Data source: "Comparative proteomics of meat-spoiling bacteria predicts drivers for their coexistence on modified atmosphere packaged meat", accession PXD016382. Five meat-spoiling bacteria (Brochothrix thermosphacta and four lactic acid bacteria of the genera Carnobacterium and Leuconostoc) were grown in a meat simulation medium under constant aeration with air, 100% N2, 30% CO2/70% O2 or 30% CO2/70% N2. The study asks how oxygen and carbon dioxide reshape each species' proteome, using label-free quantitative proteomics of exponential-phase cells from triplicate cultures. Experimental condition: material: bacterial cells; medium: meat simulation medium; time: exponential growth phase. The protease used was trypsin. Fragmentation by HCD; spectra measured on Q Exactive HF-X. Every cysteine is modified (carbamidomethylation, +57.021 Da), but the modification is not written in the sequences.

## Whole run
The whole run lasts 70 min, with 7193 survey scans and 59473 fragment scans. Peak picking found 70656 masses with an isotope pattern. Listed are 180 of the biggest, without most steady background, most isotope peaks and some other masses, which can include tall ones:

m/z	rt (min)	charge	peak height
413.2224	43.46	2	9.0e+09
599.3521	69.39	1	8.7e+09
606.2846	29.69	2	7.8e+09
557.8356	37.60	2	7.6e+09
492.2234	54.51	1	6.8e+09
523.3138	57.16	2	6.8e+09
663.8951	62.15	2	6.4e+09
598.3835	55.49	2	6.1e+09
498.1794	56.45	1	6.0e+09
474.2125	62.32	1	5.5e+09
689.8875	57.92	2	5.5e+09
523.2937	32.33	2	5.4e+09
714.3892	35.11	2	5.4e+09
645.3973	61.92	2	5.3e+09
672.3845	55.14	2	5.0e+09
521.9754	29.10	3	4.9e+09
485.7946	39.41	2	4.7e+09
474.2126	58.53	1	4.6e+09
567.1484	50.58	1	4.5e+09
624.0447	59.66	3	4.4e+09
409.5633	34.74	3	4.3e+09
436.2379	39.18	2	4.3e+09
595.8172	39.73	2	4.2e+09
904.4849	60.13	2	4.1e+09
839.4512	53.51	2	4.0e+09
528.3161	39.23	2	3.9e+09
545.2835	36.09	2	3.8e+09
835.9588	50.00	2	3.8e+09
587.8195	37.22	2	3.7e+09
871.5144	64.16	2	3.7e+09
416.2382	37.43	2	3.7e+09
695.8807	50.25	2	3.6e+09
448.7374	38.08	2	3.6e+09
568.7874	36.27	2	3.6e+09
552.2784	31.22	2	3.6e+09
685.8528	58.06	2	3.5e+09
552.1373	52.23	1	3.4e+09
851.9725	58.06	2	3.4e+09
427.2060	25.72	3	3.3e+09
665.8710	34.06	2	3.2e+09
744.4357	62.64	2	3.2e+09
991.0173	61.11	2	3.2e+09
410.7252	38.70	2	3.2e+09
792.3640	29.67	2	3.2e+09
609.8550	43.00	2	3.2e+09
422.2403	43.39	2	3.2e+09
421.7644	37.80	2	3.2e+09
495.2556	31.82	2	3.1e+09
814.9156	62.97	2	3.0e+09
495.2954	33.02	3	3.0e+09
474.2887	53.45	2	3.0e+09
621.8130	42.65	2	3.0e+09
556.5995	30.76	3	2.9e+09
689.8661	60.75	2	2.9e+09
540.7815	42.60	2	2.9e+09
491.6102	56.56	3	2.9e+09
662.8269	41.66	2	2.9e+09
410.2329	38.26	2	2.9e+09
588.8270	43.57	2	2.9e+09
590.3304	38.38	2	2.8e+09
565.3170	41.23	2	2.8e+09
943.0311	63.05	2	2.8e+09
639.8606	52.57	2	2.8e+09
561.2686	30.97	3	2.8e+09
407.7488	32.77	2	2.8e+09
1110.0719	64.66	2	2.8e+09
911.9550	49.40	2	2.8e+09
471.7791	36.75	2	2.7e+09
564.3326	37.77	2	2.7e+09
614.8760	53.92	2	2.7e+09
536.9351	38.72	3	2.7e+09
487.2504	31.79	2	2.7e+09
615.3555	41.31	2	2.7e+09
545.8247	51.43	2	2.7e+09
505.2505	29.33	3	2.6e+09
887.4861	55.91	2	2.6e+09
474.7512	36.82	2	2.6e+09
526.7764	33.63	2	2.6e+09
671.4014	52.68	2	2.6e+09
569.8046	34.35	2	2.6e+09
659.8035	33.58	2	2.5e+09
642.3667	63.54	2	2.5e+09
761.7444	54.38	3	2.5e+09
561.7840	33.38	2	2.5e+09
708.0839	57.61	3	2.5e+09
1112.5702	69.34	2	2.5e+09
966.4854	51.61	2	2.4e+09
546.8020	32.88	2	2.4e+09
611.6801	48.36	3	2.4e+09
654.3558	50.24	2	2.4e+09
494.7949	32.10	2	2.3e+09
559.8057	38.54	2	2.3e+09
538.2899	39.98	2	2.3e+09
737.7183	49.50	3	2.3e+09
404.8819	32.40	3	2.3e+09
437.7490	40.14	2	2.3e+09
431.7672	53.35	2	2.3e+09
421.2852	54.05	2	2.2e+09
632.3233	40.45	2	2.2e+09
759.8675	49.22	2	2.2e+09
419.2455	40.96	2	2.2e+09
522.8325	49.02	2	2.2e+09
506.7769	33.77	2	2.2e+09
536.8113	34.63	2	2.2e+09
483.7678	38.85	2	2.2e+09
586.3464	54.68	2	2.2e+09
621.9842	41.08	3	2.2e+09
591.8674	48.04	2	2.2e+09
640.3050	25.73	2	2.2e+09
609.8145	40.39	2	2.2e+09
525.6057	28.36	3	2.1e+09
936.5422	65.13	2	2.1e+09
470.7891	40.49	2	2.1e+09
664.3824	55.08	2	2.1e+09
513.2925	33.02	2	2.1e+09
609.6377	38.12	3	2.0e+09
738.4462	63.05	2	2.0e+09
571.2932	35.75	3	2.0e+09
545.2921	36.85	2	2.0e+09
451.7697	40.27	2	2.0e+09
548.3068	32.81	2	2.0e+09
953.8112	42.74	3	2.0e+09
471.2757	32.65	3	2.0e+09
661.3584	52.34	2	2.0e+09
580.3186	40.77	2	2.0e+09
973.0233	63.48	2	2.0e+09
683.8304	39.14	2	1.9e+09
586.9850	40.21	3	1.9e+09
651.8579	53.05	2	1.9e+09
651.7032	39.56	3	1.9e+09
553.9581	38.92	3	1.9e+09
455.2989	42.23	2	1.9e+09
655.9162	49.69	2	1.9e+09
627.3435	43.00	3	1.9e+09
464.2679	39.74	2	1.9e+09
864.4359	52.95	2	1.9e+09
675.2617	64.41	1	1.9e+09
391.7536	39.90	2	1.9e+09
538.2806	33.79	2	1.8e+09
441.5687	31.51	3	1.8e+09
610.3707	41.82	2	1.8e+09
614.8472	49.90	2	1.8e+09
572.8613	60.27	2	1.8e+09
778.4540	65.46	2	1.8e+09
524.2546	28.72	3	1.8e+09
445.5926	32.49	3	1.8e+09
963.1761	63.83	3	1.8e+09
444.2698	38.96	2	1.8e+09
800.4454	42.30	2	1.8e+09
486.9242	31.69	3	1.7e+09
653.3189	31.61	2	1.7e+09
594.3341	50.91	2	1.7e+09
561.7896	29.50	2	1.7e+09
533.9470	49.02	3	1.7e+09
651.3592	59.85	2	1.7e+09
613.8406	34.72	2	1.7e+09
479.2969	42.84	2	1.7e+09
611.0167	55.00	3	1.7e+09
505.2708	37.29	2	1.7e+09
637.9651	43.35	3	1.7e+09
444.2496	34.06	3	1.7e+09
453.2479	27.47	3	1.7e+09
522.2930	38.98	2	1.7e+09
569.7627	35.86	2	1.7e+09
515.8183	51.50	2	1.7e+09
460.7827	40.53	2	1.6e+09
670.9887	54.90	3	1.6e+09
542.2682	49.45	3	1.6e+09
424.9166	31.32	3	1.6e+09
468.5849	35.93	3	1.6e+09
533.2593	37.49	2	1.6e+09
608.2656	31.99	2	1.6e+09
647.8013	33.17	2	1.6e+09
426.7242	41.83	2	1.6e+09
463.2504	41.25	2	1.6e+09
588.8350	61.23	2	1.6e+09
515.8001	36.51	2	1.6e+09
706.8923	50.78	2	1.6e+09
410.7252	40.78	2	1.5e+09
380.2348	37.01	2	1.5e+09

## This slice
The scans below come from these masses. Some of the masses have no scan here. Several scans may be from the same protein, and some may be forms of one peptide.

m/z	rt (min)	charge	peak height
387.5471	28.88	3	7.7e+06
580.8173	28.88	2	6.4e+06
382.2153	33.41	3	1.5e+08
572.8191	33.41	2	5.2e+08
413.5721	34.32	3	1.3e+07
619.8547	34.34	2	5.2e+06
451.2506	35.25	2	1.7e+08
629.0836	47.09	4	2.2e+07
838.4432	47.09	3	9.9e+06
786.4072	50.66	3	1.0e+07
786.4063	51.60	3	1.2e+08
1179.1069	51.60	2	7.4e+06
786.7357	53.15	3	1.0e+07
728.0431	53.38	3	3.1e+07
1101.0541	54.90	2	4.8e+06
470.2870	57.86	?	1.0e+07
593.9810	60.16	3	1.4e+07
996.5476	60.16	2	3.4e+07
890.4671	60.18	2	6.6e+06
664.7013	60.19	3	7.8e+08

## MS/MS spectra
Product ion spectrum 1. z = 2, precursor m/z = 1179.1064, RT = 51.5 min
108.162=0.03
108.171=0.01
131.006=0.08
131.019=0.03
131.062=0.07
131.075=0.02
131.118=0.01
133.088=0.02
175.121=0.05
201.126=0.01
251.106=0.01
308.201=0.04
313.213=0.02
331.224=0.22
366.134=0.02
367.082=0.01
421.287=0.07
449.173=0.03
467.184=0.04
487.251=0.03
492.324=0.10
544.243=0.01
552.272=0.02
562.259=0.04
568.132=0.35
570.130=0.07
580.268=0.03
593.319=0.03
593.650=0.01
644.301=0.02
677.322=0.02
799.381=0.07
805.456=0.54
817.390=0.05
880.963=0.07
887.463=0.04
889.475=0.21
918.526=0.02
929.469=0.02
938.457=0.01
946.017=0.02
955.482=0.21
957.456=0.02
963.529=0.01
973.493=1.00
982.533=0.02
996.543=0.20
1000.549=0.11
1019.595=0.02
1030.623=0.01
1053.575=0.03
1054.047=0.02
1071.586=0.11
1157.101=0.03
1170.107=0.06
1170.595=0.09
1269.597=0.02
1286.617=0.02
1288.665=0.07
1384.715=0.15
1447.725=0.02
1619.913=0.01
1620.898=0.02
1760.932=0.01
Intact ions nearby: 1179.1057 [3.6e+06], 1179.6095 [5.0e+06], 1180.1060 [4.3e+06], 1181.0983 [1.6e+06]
Leading candidate: SYDTLPPLLAPTDPGSATNDRR, near certain
Annotated peaks:
mz,ion
973.493,y9
331.224,y2
955.482,y9-H2O
889.475,y17++
996.543,y19++
1384.715,b13
1000.549,b9
1071.586,b10
492.324,PPLLA internal
1170.595,precursor-NH3++
421.287,LPPL internal
880.963,y17-NH3++
1170.107,precursor-H2O++
175.121,y1
562.259,b5-H2O
308.201,LPP internal
467.184,b4
887.463,b8
1053.575,b10-H2O
580.268,b5
449.173,b4-H2O
313.213,y2-H2O
982.533,b9-H2O
1054.047,y20++
677.322,b6
1286.617,y12
1269.597,y12-NH3
946.017,y18++
552.272,a5
366.134,b3
251.106,b2

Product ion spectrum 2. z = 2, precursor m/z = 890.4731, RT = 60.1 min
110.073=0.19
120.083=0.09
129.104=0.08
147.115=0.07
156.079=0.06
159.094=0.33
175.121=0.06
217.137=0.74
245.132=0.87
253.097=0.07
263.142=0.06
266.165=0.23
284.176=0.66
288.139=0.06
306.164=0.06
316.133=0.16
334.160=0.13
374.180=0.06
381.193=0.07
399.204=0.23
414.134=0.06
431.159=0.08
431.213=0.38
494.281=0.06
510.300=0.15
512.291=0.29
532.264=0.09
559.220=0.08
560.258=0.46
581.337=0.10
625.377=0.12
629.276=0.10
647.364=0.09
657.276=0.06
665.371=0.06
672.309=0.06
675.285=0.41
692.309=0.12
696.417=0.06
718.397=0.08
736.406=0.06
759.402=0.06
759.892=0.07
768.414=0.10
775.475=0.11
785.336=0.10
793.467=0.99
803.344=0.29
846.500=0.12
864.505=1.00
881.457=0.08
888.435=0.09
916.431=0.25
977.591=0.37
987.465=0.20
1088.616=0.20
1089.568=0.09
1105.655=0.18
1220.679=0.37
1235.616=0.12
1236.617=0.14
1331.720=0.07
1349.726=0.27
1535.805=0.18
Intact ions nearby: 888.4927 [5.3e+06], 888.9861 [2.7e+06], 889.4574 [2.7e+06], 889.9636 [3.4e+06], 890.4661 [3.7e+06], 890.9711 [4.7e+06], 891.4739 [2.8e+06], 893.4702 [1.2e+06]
Leading candidate: PFWEDQIAPAILDHK, near certain
Annotated peaks:
mz,ion
864.505,y8
793.467,y7
245.132,b2
217.137,a2
284.176,y2
560.258,b4
675.285,b5
431.213,b3
1220.679,y11
977.591,y9
159.094,imm(W)
803.344,b6
512.291,y4
1349.726,y12
916.431,b7
266.165,y2-H2O
399.204,y3
987.465,b8
1088.616,y10-NH3
110.073,imm(H)
1535.805,y13
1105.655,y10
316.133,WE internal
510.300,PAILD internal
334.160,FW internal
846.500,y8-H2O
625.377,y5
785.336,b6-H2O
888.435,a7
647.364,PAILDH internal
120.083,imm(F)
532.264,a4
881.457,precursor-H2O++
559.220,WEDQ internal
431.159,WED internal
129.104,y1-H2O
253.097,DH internal
381.193,y3-H2O
759.892,y13-NH3++
147.115,y1
1331.720,y12-H2O
657.276,b5-H2O
759.402,y13-H2O++
306.164,FW-CO internal
696.417,y6
288.139,WE-CO internal
494.281,y4-H2O

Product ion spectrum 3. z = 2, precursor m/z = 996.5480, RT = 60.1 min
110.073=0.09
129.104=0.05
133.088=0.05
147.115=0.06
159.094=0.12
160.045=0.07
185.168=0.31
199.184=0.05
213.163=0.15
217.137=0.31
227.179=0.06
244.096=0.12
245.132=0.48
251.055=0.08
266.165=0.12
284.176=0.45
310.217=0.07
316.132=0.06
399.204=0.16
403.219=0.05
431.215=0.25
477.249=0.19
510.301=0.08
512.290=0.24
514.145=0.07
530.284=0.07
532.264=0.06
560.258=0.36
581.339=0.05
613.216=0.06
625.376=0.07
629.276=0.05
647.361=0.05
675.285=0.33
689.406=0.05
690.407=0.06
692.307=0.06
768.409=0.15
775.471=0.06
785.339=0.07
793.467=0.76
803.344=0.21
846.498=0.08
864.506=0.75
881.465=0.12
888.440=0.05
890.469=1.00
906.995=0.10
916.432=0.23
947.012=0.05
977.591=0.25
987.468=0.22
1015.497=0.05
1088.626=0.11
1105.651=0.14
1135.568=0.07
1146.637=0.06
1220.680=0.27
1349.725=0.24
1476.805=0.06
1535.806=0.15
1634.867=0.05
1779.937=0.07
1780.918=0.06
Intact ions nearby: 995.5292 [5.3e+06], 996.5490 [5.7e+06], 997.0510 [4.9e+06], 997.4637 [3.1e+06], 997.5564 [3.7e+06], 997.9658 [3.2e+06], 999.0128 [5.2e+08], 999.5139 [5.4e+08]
Relative to scan 2, the neutral mass is about 212.15 Da heavier. The two peak together, so the shorter may have broken off the longer in the ion source. Recurring here: scan 2's y5, y7, y8, y9, y10, y11, y12 and y13. Moved by the same mass: that scan's b6 to 1015.497 (b8 here).
Leading candidate: VIPFWEDQIAPAILDHK, near certain
Annotated peaks:
mz,ion
890.469,y15++
793.467,y7
864.506,y8
245.132,PF internal
284.176,y2
560.258,PFWE internal
675.285,PFWED internal
185.168,a2
217.137,PF-CO internal
1220.680,y11
431.215,PFW internal
977.591,y9
512.290,y4
1349.725,y12
803.344,PFWEDQ internal
399.204,y3
213.163,b2
1535.806,y13
768.409,y13++
1105.651,y10
266.165,y2-H2O
244.096,DQ internal
881.465,y15-H2O++
159.094,imm(W)
1088.626,y10-NH3
110.073,imm(H)
846.498,y8-H2O
510.301,PAILD internal
625.376,y5
1779.937,y15
310.217,b3
316.132,WE internal
147.115,y1
227.179,IL internal
199.184,IL-CO internal
1015.497,b8
947.012,y16++
129.104,y1-H2O
647.361,PAILDH internal

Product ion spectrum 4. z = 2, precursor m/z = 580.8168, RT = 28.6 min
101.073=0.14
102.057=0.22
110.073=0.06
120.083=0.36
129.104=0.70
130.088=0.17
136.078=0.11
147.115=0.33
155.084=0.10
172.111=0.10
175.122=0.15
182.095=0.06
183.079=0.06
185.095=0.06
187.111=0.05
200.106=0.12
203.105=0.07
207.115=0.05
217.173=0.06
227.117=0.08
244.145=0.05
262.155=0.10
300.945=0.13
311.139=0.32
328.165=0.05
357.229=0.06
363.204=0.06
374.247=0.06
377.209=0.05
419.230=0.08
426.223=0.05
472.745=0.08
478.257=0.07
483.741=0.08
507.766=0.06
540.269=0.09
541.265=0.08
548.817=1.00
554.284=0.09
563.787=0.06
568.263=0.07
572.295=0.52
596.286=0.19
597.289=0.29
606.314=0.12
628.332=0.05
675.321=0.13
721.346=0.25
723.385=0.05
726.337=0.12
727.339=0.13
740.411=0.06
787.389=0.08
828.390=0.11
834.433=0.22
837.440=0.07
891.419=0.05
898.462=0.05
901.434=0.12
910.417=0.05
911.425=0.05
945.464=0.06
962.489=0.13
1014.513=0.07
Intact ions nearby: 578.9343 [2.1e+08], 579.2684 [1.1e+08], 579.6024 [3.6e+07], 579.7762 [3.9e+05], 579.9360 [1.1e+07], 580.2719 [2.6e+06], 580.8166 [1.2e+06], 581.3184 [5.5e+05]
Leading candidate: SRIPM[Oxidation]GENLK, near certain
Annotated peaks:
mz,ion
548.817,precursor-CH4SO++
129.104,y1-H2O
572.295,precursor-NH3++
147.115,y1
102.057,imm(E)
130.088,y1-NH3
901.434,b8
227.117,b2-NH3
787.389,b7
837.440,b8-CH4SO
1014.513,b9
357.229,b3
507.766,b9++
374.247,y3
723.385,b7-CH4SO
244.145,b2

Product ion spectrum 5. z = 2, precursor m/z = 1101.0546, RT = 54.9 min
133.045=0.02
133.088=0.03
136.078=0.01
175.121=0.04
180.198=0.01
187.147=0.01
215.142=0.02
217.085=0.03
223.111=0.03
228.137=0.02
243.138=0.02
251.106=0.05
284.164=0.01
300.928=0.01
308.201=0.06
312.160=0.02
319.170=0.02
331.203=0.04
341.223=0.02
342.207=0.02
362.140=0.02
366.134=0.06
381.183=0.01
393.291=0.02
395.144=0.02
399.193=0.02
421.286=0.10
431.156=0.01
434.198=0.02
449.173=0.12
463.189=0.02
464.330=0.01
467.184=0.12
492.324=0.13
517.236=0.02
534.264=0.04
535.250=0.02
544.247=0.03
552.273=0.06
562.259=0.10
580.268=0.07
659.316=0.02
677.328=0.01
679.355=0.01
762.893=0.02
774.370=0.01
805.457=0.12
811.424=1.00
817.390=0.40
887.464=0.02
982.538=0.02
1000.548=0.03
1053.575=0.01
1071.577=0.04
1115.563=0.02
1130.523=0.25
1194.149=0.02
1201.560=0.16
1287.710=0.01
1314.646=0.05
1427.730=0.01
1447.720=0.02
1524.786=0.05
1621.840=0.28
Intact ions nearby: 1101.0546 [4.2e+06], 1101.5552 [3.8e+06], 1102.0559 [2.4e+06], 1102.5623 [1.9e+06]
Against scan 1, this peptide measures about 156.10 Da lighter. The peaks in common include scan 1's b3, b4, b5, b6, b8, b9, b10 and y1. Moved by the same mass, divided by the ion's charge: scan 1's y9 to 817.390 (y8 here), y12 to 1130.523 (y11 here), y17++ to 811.424 (y16++ here).
Leading candidate: SYDTLPPLLAPTDPGSATNDR, near certain
Annotated peaks:
mz,ion
811.424,y16++
817.390,y8
1621.840,y16
1130.523,y11
1201.560,y12
492.324,PPLLA internal
449.173,b4-H2O
467.184,b4
421.286,LPPL internal
562.259,b5-H2O
580.268,b5
366.134,b3
308.201,LPP internal
552.273,a5
1314.646,y13
1524.786,y15
251.106,b2
175.121,y1
1071.577,b10
1000.548,b9
223.111,a2
217.085,DT internal
887.464,b8
517.236,y10++
982.538,b9-H2O
659.316,b6-H2O
762.893,y15++
215.142,TL internal
1053.575,b10-H2O
677.328,b6
136.078,imm(Y)
1427.730,y14
187.147,TL-CO internal
774.370,b7

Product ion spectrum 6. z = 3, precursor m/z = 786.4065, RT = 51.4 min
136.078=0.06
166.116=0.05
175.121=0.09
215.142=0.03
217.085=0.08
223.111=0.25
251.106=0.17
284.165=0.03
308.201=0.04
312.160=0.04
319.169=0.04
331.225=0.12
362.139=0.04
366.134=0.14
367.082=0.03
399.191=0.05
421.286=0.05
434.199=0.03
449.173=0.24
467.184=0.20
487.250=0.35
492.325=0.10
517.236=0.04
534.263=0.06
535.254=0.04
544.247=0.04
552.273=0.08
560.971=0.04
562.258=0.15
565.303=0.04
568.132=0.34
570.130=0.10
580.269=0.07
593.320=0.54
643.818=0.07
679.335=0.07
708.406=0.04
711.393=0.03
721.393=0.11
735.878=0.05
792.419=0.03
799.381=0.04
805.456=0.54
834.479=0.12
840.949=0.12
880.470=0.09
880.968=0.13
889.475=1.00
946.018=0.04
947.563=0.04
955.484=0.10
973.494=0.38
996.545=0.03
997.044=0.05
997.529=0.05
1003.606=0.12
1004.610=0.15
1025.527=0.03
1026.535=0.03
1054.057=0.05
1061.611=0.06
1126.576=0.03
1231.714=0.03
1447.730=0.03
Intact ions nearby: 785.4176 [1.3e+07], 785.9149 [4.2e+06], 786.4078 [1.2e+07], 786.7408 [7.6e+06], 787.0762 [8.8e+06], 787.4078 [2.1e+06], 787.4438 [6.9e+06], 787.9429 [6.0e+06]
Same neutral mass as scan 1, in a different charge state and at about the same time. The peaks in common include scan 1's b5, y1, y2, y9, y17++, y18++, y19++ and y20++.
Leading candidate: SYDTLPPLLAPTDPGSATNDRR, near certain
Annotated peaks:
mz,ion
889.475,y17++
973.494,y9
487.250,y9++
223.111,a2
449.173,b4-H2O
467.184,b4
251.106,b2
562.258,b5-H2O
366.134,b3
880.968,y17-NH3++
331.225,y2
840.949,y16++
492.325,PPLLA internal
955.484,y9-H2O
880.470,y17-H2O++
175.121,y1
217.085,DT internal
552.273,a5
580.269,b5
643.818,y12++
679.335,y13++
136.078,imm(Y)
1054.057,y20++
421.286,LPPL internal
166.116,y2++
997.044,y19++ M+1
735.878,y14++
308.201,LPP internal
946.018,y18++
1126.576,y21-H2O++
792.419,y15++
996.545,y19++
215.142,TL internal

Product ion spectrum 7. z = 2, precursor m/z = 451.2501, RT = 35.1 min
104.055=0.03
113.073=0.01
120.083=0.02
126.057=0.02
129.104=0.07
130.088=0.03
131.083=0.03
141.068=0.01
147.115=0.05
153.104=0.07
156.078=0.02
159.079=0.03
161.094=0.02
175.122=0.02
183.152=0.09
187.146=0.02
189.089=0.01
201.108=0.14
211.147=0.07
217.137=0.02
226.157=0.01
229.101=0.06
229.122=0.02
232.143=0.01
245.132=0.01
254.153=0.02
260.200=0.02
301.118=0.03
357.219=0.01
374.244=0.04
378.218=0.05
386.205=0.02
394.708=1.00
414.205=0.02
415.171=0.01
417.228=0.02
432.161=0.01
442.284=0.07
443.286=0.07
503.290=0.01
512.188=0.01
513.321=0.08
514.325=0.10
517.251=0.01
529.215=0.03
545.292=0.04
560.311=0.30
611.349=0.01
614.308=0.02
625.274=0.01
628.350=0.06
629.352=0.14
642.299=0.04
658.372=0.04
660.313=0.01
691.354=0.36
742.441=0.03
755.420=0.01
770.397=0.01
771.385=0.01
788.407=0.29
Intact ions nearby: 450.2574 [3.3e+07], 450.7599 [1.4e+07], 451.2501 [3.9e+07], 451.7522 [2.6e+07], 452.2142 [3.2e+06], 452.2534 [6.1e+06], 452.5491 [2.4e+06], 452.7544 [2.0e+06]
Against scan 4, the neutral mass is about 259.13 Da lighter. Shared peaks include that scan's y1 and y3. Moved by the same mass: scan 4's b8 to 642.299 (b6 here).
Leading candidate: IPMGENLK, near certain
Annotated peaks:
mz,ion
394.708,y7++
691.354,y6
560.311,y5
788.407,y7
183.152,a2
129.104,y1-H2O
211.147,b2
147.115,y1
642.299,b6
374.244,y3
529.215,PMGEN internal
130.088,y1-NH3
301.118,GEN internal
104.055,imm(M)
614.308,a6
260.200,y2
414.205,GENL internal
770.397,y7-H2O
625.274,b6-NH3
415.171,PMGE internal
771.385,y7-NH3
503.290,y4
432.161,MGEN internal
357.219,y3-NH3

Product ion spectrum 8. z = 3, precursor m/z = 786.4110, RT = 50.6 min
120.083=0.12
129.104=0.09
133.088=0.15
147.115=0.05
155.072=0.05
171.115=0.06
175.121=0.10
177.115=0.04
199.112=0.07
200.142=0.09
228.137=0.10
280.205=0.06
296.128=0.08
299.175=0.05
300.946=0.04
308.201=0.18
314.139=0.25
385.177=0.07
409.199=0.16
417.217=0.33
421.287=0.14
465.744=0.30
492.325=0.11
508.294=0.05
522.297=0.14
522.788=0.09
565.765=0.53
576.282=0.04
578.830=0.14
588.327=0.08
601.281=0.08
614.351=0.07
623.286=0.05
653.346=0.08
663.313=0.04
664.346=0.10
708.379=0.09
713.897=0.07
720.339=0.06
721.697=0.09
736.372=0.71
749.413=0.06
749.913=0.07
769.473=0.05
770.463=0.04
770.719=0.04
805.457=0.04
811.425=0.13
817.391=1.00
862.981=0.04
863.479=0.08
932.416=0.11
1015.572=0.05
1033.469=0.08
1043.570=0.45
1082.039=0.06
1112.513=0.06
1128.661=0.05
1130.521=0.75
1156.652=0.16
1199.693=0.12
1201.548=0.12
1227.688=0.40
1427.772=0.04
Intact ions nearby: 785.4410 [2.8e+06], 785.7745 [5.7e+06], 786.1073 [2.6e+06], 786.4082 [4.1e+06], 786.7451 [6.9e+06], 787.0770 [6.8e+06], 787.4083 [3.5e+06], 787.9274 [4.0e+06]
Compared with scan 5, this peptide measures about 156.12 Da heavier. Recurring here: that scan's y1, y8, y11 and y16++. Moved by the same mass: scan 5's b4 to 623.286 (b5 here), b5 to 736.372 (b6 here), b8 to 1043.570 (b9 here), b9 to 1156.652 (b10 here), b10 to 1227.688 (b11 here).
Leading candidate: RSYDTLPPLLAPTDPGSATNDR, near certain
Annotated peaks:
mz,ion
817.391,y8
1130.521,y11
736.372,b6
565.765,y11++
1043.570,b9
1227.688,b11
417.217,b7++
465.744,b8++
314.139,PTD internal
308.201,LPP internal
1156.652,b10
409.199,y8++
578.830,b10++
421.287,LPPL internal
811.425,y16++
1199.693,a11
932.416,y9
492.325,PPLLA internal
175.121,y1
708.379,a6
601.281,y12++
296.128,PTD-H2O internal
1033.469,y10
199.112,PT internal
614.351,b11++
385.177,APTD internal
171.115,PT-CO internal
720.339,y7
1112.513,y11-H2O
623.286,b5
1015.572,a9
1128.661,a10
576.282,y5
663.313,y6

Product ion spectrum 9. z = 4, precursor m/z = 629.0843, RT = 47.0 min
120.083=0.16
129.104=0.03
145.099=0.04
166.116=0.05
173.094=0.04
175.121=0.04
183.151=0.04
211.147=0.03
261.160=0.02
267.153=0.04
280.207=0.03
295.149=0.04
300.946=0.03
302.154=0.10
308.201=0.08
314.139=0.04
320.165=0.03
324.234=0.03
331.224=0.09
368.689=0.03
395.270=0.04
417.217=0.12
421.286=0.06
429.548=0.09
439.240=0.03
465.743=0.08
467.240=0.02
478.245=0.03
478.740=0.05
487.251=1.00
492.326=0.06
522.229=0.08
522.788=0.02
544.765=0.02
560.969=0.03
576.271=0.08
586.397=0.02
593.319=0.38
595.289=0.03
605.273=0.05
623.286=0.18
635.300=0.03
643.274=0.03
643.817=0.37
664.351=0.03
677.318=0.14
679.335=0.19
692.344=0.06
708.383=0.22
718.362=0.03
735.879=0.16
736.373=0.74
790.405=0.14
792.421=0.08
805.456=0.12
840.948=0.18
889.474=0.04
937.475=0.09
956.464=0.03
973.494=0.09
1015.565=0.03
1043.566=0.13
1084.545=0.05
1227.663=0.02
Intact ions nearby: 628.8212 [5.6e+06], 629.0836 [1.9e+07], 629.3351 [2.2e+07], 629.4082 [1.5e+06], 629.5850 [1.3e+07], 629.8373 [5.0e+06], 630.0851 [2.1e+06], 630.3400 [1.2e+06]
Against scan 8, this peptide measures about 156.10 Da heavier. Shared peaks include scan 8's b5, b6, b7++, b8++, b9 and y1. Moved by the same mass, divided by the ion's charge: scan 8's y8 to 973.494 (y9 here), y8++ to 487.251 (y9++ here), y11++ to 643.817 (y12++ here), y12++ to 679.335 (y13++ here), y16++ to 889.474 (y17++ here).
Leading candidate: RSYDTLPPLLAPTDPGSATNDRR, near certain
Annotated peaks:
mz,ion
487.251,y9++
736.373,b6
593.319,y17+++
643.817,y12++
679.335,y13++
840.948,y16++
623.286,b5
735.879,y14++
1043.566,b9
417.217,b7++
331.224,y2
973.494,y9
429.548,y12+++
308.201,LPP internal
465.743,b8++
792.421,y15++
492.326,PPLLA internal
421.286,LPPL internal
166.116,y2++
605.273,b5-H2O
478.740,y9-NH3++
175.121,y1
183.151,LP-CO internal
173.094,AT internal
889.474,y17++
145.099,AT-CO internal
395.270,PLLA internal
314.139,PTD internal
211.147,LP internal
595.289,y11++
560.969,y16+++
368.689,b6++
718.362,b6-H2O
478.245,y9-H2O++
635.300,y12-NH3++
1015.565,a9
956.464,y9-NH3
324.234,PLL internal
544.765,y10++

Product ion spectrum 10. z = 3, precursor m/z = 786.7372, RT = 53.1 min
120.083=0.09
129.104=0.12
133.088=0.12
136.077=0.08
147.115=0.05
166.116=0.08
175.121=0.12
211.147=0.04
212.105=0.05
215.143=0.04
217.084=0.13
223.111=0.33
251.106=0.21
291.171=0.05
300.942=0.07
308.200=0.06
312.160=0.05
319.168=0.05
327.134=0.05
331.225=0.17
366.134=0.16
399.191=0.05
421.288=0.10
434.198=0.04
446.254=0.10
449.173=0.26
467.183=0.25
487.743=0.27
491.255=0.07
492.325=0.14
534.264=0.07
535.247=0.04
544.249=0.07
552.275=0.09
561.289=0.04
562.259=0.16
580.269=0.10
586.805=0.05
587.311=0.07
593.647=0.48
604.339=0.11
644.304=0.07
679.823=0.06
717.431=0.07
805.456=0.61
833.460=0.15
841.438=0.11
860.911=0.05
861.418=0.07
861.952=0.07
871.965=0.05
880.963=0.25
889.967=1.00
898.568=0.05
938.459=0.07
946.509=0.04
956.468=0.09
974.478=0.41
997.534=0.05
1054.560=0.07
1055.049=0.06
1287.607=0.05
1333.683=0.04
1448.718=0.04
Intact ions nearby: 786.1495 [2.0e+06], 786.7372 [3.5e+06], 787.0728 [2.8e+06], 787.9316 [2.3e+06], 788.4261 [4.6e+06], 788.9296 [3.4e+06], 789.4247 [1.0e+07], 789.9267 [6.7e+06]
Against scan 1, the neutral mass is about 0.99 Da heavier. Recurring here: scan 1's b2, b3, b4, b5, y1 and y2. Moved by the same mass, divided by the ion's charge: scan 1's y9 to 974.478, y12 to 1287.607, y17++ to 889.967, y18++ to 946.509.
Leading candidate: SYDTLPPLLAPTDPGSATN[Deamidated]DRR, very likely
Annotated peaks:
mz,ion
889.967,y17++
974.478,y9
223.111,a2
487.743,y9++
449.173,b4-H2O
467.183,b4
880.963,y17-H2O++
251.106,b2
331.225,y2
562.259,b5-H2O
366.134,b3
492.325,PPLLA internal
217.084,DT internal
175.121,y1
841.438,y16++
446.254,y3
580.269,b5
421.288,LPPL internal
956.468,y9-H2O
552.275,a5
136.077,imm(Y)
166.116,y2++
644.304,y12++
544.249,y4-NH3
308.200,LPP internal
679.823,y13++
1287.607,y12
211.147,LP internal
946.509,y18++
215.143,TL internal

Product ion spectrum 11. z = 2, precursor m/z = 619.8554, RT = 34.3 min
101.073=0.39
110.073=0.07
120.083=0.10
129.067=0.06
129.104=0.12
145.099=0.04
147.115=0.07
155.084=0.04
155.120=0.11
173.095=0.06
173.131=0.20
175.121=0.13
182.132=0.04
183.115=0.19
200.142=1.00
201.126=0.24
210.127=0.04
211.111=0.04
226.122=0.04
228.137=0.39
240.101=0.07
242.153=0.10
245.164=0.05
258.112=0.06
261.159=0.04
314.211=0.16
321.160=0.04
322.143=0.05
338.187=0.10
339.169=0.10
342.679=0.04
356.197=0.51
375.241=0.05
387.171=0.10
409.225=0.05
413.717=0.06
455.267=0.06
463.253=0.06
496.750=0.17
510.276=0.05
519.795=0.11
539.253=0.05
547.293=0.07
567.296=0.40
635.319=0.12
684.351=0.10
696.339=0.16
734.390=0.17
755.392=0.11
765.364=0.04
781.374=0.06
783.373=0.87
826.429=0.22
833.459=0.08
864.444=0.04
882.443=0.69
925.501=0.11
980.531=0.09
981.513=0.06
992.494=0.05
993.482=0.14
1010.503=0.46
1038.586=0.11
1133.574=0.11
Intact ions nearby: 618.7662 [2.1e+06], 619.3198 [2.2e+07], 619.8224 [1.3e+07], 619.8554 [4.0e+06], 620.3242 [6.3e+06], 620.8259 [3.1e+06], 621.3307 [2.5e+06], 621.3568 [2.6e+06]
Leading candidate: TVLVAAHGN[Deamidated]SLR, very likely
Annotated peaks:
mz,ion
201.126,b2
826.429,y8
173.131,a2
183.115,b2-H2O
314.211,b3
175.121,y1
755.392,y7
925.501,y9
519.795,y10++
1038.586,y10
242.153,VAA internal
684.351,y6
547.293,y5
110.073,imm(H)
413.717,y8++
463.253,y9++
375.241,y3
342.679,y6++

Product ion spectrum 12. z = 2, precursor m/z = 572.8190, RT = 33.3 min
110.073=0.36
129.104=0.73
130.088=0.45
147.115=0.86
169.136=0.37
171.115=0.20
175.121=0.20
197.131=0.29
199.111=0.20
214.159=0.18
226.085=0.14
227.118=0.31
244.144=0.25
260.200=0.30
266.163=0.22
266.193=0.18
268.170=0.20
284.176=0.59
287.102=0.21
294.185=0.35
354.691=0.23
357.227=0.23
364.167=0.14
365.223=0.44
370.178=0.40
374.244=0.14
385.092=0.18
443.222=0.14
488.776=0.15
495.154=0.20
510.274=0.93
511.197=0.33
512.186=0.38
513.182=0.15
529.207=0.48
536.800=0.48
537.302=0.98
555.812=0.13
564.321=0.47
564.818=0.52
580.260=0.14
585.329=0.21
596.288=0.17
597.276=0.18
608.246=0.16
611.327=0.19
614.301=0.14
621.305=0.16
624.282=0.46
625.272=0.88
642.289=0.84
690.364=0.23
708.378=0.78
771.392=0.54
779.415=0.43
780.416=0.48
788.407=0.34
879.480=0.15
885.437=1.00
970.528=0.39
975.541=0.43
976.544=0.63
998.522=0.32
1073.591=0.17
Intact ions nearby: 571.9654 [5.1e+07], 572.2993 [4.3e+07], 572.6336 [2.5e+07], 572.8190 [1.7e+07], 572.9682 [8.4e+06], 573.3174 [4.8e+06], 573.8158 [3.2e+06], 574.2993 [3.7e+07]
Against scan 4, this peptide measures about 16.00 Da lighter. The peaks in common include that scan's b2, b3, y1 and y3. Moved by the same mass: scan 4's b7 to 771.392, b8 to 885.437, b9 to 998.522.
Leading candidate: SRIPMGENLK, near certain
Annotated peaks:
mz,ion
885.437,b8
147.115,y1
129.104,y1-H2O
771.392,b7
130.088,y1-NH3
970.528,a9
788.407,y7
998.522,b9
227.118,b2-NH3
260.200,y2
244.144,b2
357.227,b3
585.329,b5
443.222,b8++
374.244,y3
Likely co-fragmented peptide: QNNGNIPPVAPTPEHK (3+), giving y2 284.176, y4 510.274, y5 611.327, y6 708.378, y7 779.415, y9 975.541

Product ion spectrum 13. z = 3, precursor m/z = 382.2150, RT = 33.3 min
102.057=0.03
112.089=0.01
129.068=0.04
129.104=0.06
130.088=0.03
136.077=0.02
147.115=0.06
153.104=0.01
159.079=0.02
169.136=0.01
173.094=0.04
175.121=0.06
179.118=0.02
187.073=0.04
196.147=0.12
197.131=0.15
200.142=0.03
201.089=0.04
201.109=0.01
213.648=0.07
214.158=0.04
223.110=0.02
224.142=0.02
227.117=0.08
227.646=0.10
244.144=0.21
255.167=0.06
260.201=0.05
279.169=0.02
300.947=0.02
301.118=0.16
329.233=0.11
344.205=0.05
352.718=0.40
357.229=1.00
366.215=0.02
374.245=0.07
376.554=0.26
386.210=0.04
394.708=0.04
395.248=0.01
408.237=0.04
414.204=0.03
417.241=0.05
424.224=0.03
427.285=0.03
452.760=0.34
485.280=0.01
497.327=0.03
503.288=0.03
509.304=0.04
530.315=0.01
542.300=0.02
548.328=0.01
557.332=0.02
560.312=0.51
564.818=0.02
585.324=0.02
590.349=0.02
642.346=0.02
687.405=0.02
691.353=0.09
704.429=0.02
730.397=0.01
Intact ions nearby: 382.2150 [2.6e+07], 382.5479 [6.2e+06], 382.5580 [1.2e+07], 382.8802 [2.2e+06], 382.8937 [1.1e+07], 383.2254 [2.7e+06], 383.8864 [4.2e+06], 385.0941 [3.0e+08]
Same neutral mass as scan 12, at another charge and at about the same time. Shared peaks include scan 12's b2, b3, b5, y1, y2 and y3.
Leading candidate: SRIPMGENLK, near certain
Annotated peaks:
mz,ion
357.229,b3
560.312,y5
244.144,b2
301.118,GEN internal
329.233,a3
227.646,b4++
691.353,y6
227.117,b2-NH3
374.245,y3
129.104,y1-H2O
147.115,y1
260.201,y2
187.073,GE internal
394.708,y7++
503.288,y4
414.204,GENL internal
102.057,imm(E)
130.088,y1-NH3
585.324,b5
159.079,GE-CO internal
542.300,y5-H2O
557.332,a5
179.118,b3++
642.346,b6
485.280,y4-H2O
112.089,imm(R-NH3)

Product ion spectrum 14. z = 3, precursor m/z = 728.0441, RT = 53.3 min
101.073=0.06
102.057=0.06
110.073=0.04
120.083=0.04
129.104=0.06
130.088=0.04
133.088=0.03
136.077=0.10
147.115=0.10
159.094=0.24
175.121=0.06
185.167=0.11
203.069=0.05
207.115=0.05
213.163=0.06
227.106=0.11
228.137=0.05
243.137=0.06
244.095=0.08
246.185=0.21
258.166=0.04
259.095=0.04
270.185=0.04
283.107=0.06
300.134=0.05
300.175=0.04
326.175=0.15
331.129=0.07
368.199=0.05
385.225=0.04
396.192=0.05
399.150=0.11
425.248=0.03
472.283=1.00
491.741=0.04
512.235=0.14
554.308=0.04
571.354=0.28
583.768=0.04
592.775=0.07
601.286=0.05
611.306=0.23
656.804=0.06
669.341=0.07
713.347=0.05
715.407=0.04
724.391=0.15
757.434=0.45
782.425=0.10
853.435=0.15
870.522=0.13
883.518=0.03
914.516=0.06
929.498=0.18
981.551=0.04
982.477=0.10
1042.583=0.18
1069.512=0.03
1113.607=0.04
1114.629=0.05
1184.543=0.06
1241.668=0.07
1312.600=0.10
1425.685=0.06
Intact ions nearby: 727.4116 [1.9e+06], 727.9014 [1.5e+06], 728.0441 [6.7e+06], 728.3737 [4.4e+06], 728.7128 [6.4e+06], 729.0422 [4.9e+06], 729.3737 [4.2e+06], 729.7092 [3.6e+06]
Leading candidate: TCHIVLEESDQLWVPEVK, near certain
Annotated peaks:
mz,ion
472.283,y4
757.434,y6
571.354,y5
159.094,imm(W)
611.306,b5
246.185,y2
724.391,b6
326.175,VPE internal
853.435,b7
512.235,b4
870.522,y7
227.106,PE internal
185.167,IV-CO internal
399.150,b3
147.115,y1
982.477,b8
1312.600,b11
244.095,DQ internal
592.775,b10++
331.129,SDQ internal
1184.543,b10
101.073,imm(Q)
213.163,IV internal
243.137,LE internal
129.104,y1-H2O
1425.685,b12
656.804,b11++
102.057,imm(E)
203.069,SD internal
713.347,b12++
1113.607,y9
300.175,LW internal
130.088,y1-NH3
110.073,imm(H)
981.551,y8-NH3
259.095,EE internal
491.741,b8++
583.768,b10-H2O++
1069.512,b9
425.248,VPEV internal

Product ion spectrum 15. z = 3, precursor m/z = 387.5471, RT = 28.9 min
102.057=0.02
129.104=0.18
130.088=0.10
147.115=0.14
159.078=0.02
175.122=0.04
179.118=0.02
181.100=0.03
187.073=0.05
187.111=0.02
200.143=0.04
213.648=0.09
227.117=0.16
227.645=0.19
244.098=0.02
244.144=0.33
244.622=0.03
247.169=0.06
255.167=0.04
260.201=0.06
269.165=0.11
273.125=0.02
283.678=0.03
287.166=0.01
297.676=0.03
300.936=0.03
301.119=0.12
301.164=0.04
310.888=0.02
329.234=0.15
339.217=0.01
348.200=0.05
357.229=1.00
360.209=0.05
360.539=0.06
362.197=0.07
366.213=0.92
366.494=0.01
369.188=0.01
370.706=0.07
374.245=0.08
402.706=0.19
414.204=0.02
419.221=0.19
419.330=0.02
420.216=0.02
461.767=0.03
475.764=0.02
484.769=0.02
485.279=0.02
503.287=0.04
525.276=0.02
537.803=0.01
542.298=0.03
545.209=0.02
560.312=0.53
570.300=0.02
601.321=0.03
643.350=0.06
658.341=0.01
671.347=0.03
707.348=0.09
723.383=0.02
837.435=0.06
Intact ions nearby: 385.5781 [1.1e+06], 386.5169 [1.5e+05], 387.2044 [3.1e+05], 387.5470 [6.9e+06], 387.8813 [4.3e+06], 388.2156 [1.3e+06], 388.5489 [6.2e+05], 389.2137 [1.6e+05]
Same neutral mass as scan 4, at another charge and at about the same time. The peaks in common include that scan's b2, b3, y1 and y3.
Leading candidate: SRIPM[Oxidation]GENLK, near certain
Annotated peaks:
mz,ion
357.229,b3
366.213,precursor-CH4SO+++
560.312,y5
244.144,b2
402.706,y7++
227.645,b4++
129.104,y1-H2O
227.117,b2-NH3
329.234,a3
147.115,y1
301.119,GEN internal
130.088,y1-NH3
707.348,y6
374.245,y3
370.706,y7-CH4SO++
643.350,y6-CH4SO
260.201,y2
837.435,b8-CH4SO
187.073,GE internal
301.164,b5++
503.287,y4
601.321,b5
542.298,y5-H2O
485.279,y4-H2O
414.204,GENL internal
723.383,b7-CH4SO
159.078,GE-CO internal
244.098,EN internal
102.057,imm(E)
179.118,b3++
545.209,PM[Oxidation]GEN internal
339.217,b3-H2O
658.341,b6

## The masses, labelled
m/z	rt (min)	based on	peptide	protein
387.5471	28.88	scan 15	SRIPM[Oxidation]GENLK	gpmA
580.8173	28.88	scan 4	SRIPM[Oxidation]GENLK	gpmA
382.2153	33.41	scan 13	SRIPMGENLK	gpmA
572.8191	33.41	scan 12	SRIPMGENLK	gpmA
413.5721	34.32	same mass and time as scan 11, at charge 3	TVLVAAHGN[Deamidated]SLR	gpmA
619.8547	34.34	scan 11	TVLVAAHGN[Deamidated]SLR	gpmA
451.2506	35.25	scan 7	IPMGENLK	gpmA
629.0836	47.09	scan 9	RSYDTLPPLLAPTDPGSATNDRR	gpmA
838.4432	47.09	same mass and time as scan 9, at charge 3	RSYDTLPPLLAPTDPGSATNDRR	gpmA
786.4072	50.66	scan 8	RSYDTLPPLLAPTDPGSATNDR	gpmA
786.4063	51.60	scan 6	SYDTLPPLLAPTDPGSATNDRR	gpmA
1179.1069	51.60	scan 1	SYDTLPPLLAPTDPGSATNDRR	gpmA
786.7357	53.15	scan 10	SYDTLPPLLAPTDPGSATN[Deamidated]DRR	gpmA
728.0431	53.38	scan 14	TCHIVLEESDQLWVPEVK	gpmA
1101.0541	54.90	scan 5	SYDTLPPLLAPTDPGSATNDR	gpmA
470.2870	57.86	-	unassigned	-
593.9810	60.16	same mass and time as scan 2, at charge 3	PFWEDQIAPAILDHK	gpmA
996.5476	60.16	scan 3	VIPFWEDQIAPAILDHK	gpmA
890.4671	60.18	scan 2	PFWEDQIAPAILDHK	gpmA
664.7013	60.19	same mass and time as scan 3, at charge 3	VIPFWEDQIAPAILDHK	gpmA

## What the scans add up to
- Scans 1, 2, 3, 4, 5, 6, 7, 8, 9, 10, 11, 12, 13, 14 and 15: 10 peptides of 2,3-bisphosphoglycerate-dependent phosphoglycerate mutase (gpmA, A0A2R8A334). These scans cover residues 63-80, 114-136, 143-152 and 158-186 of its 227 residues.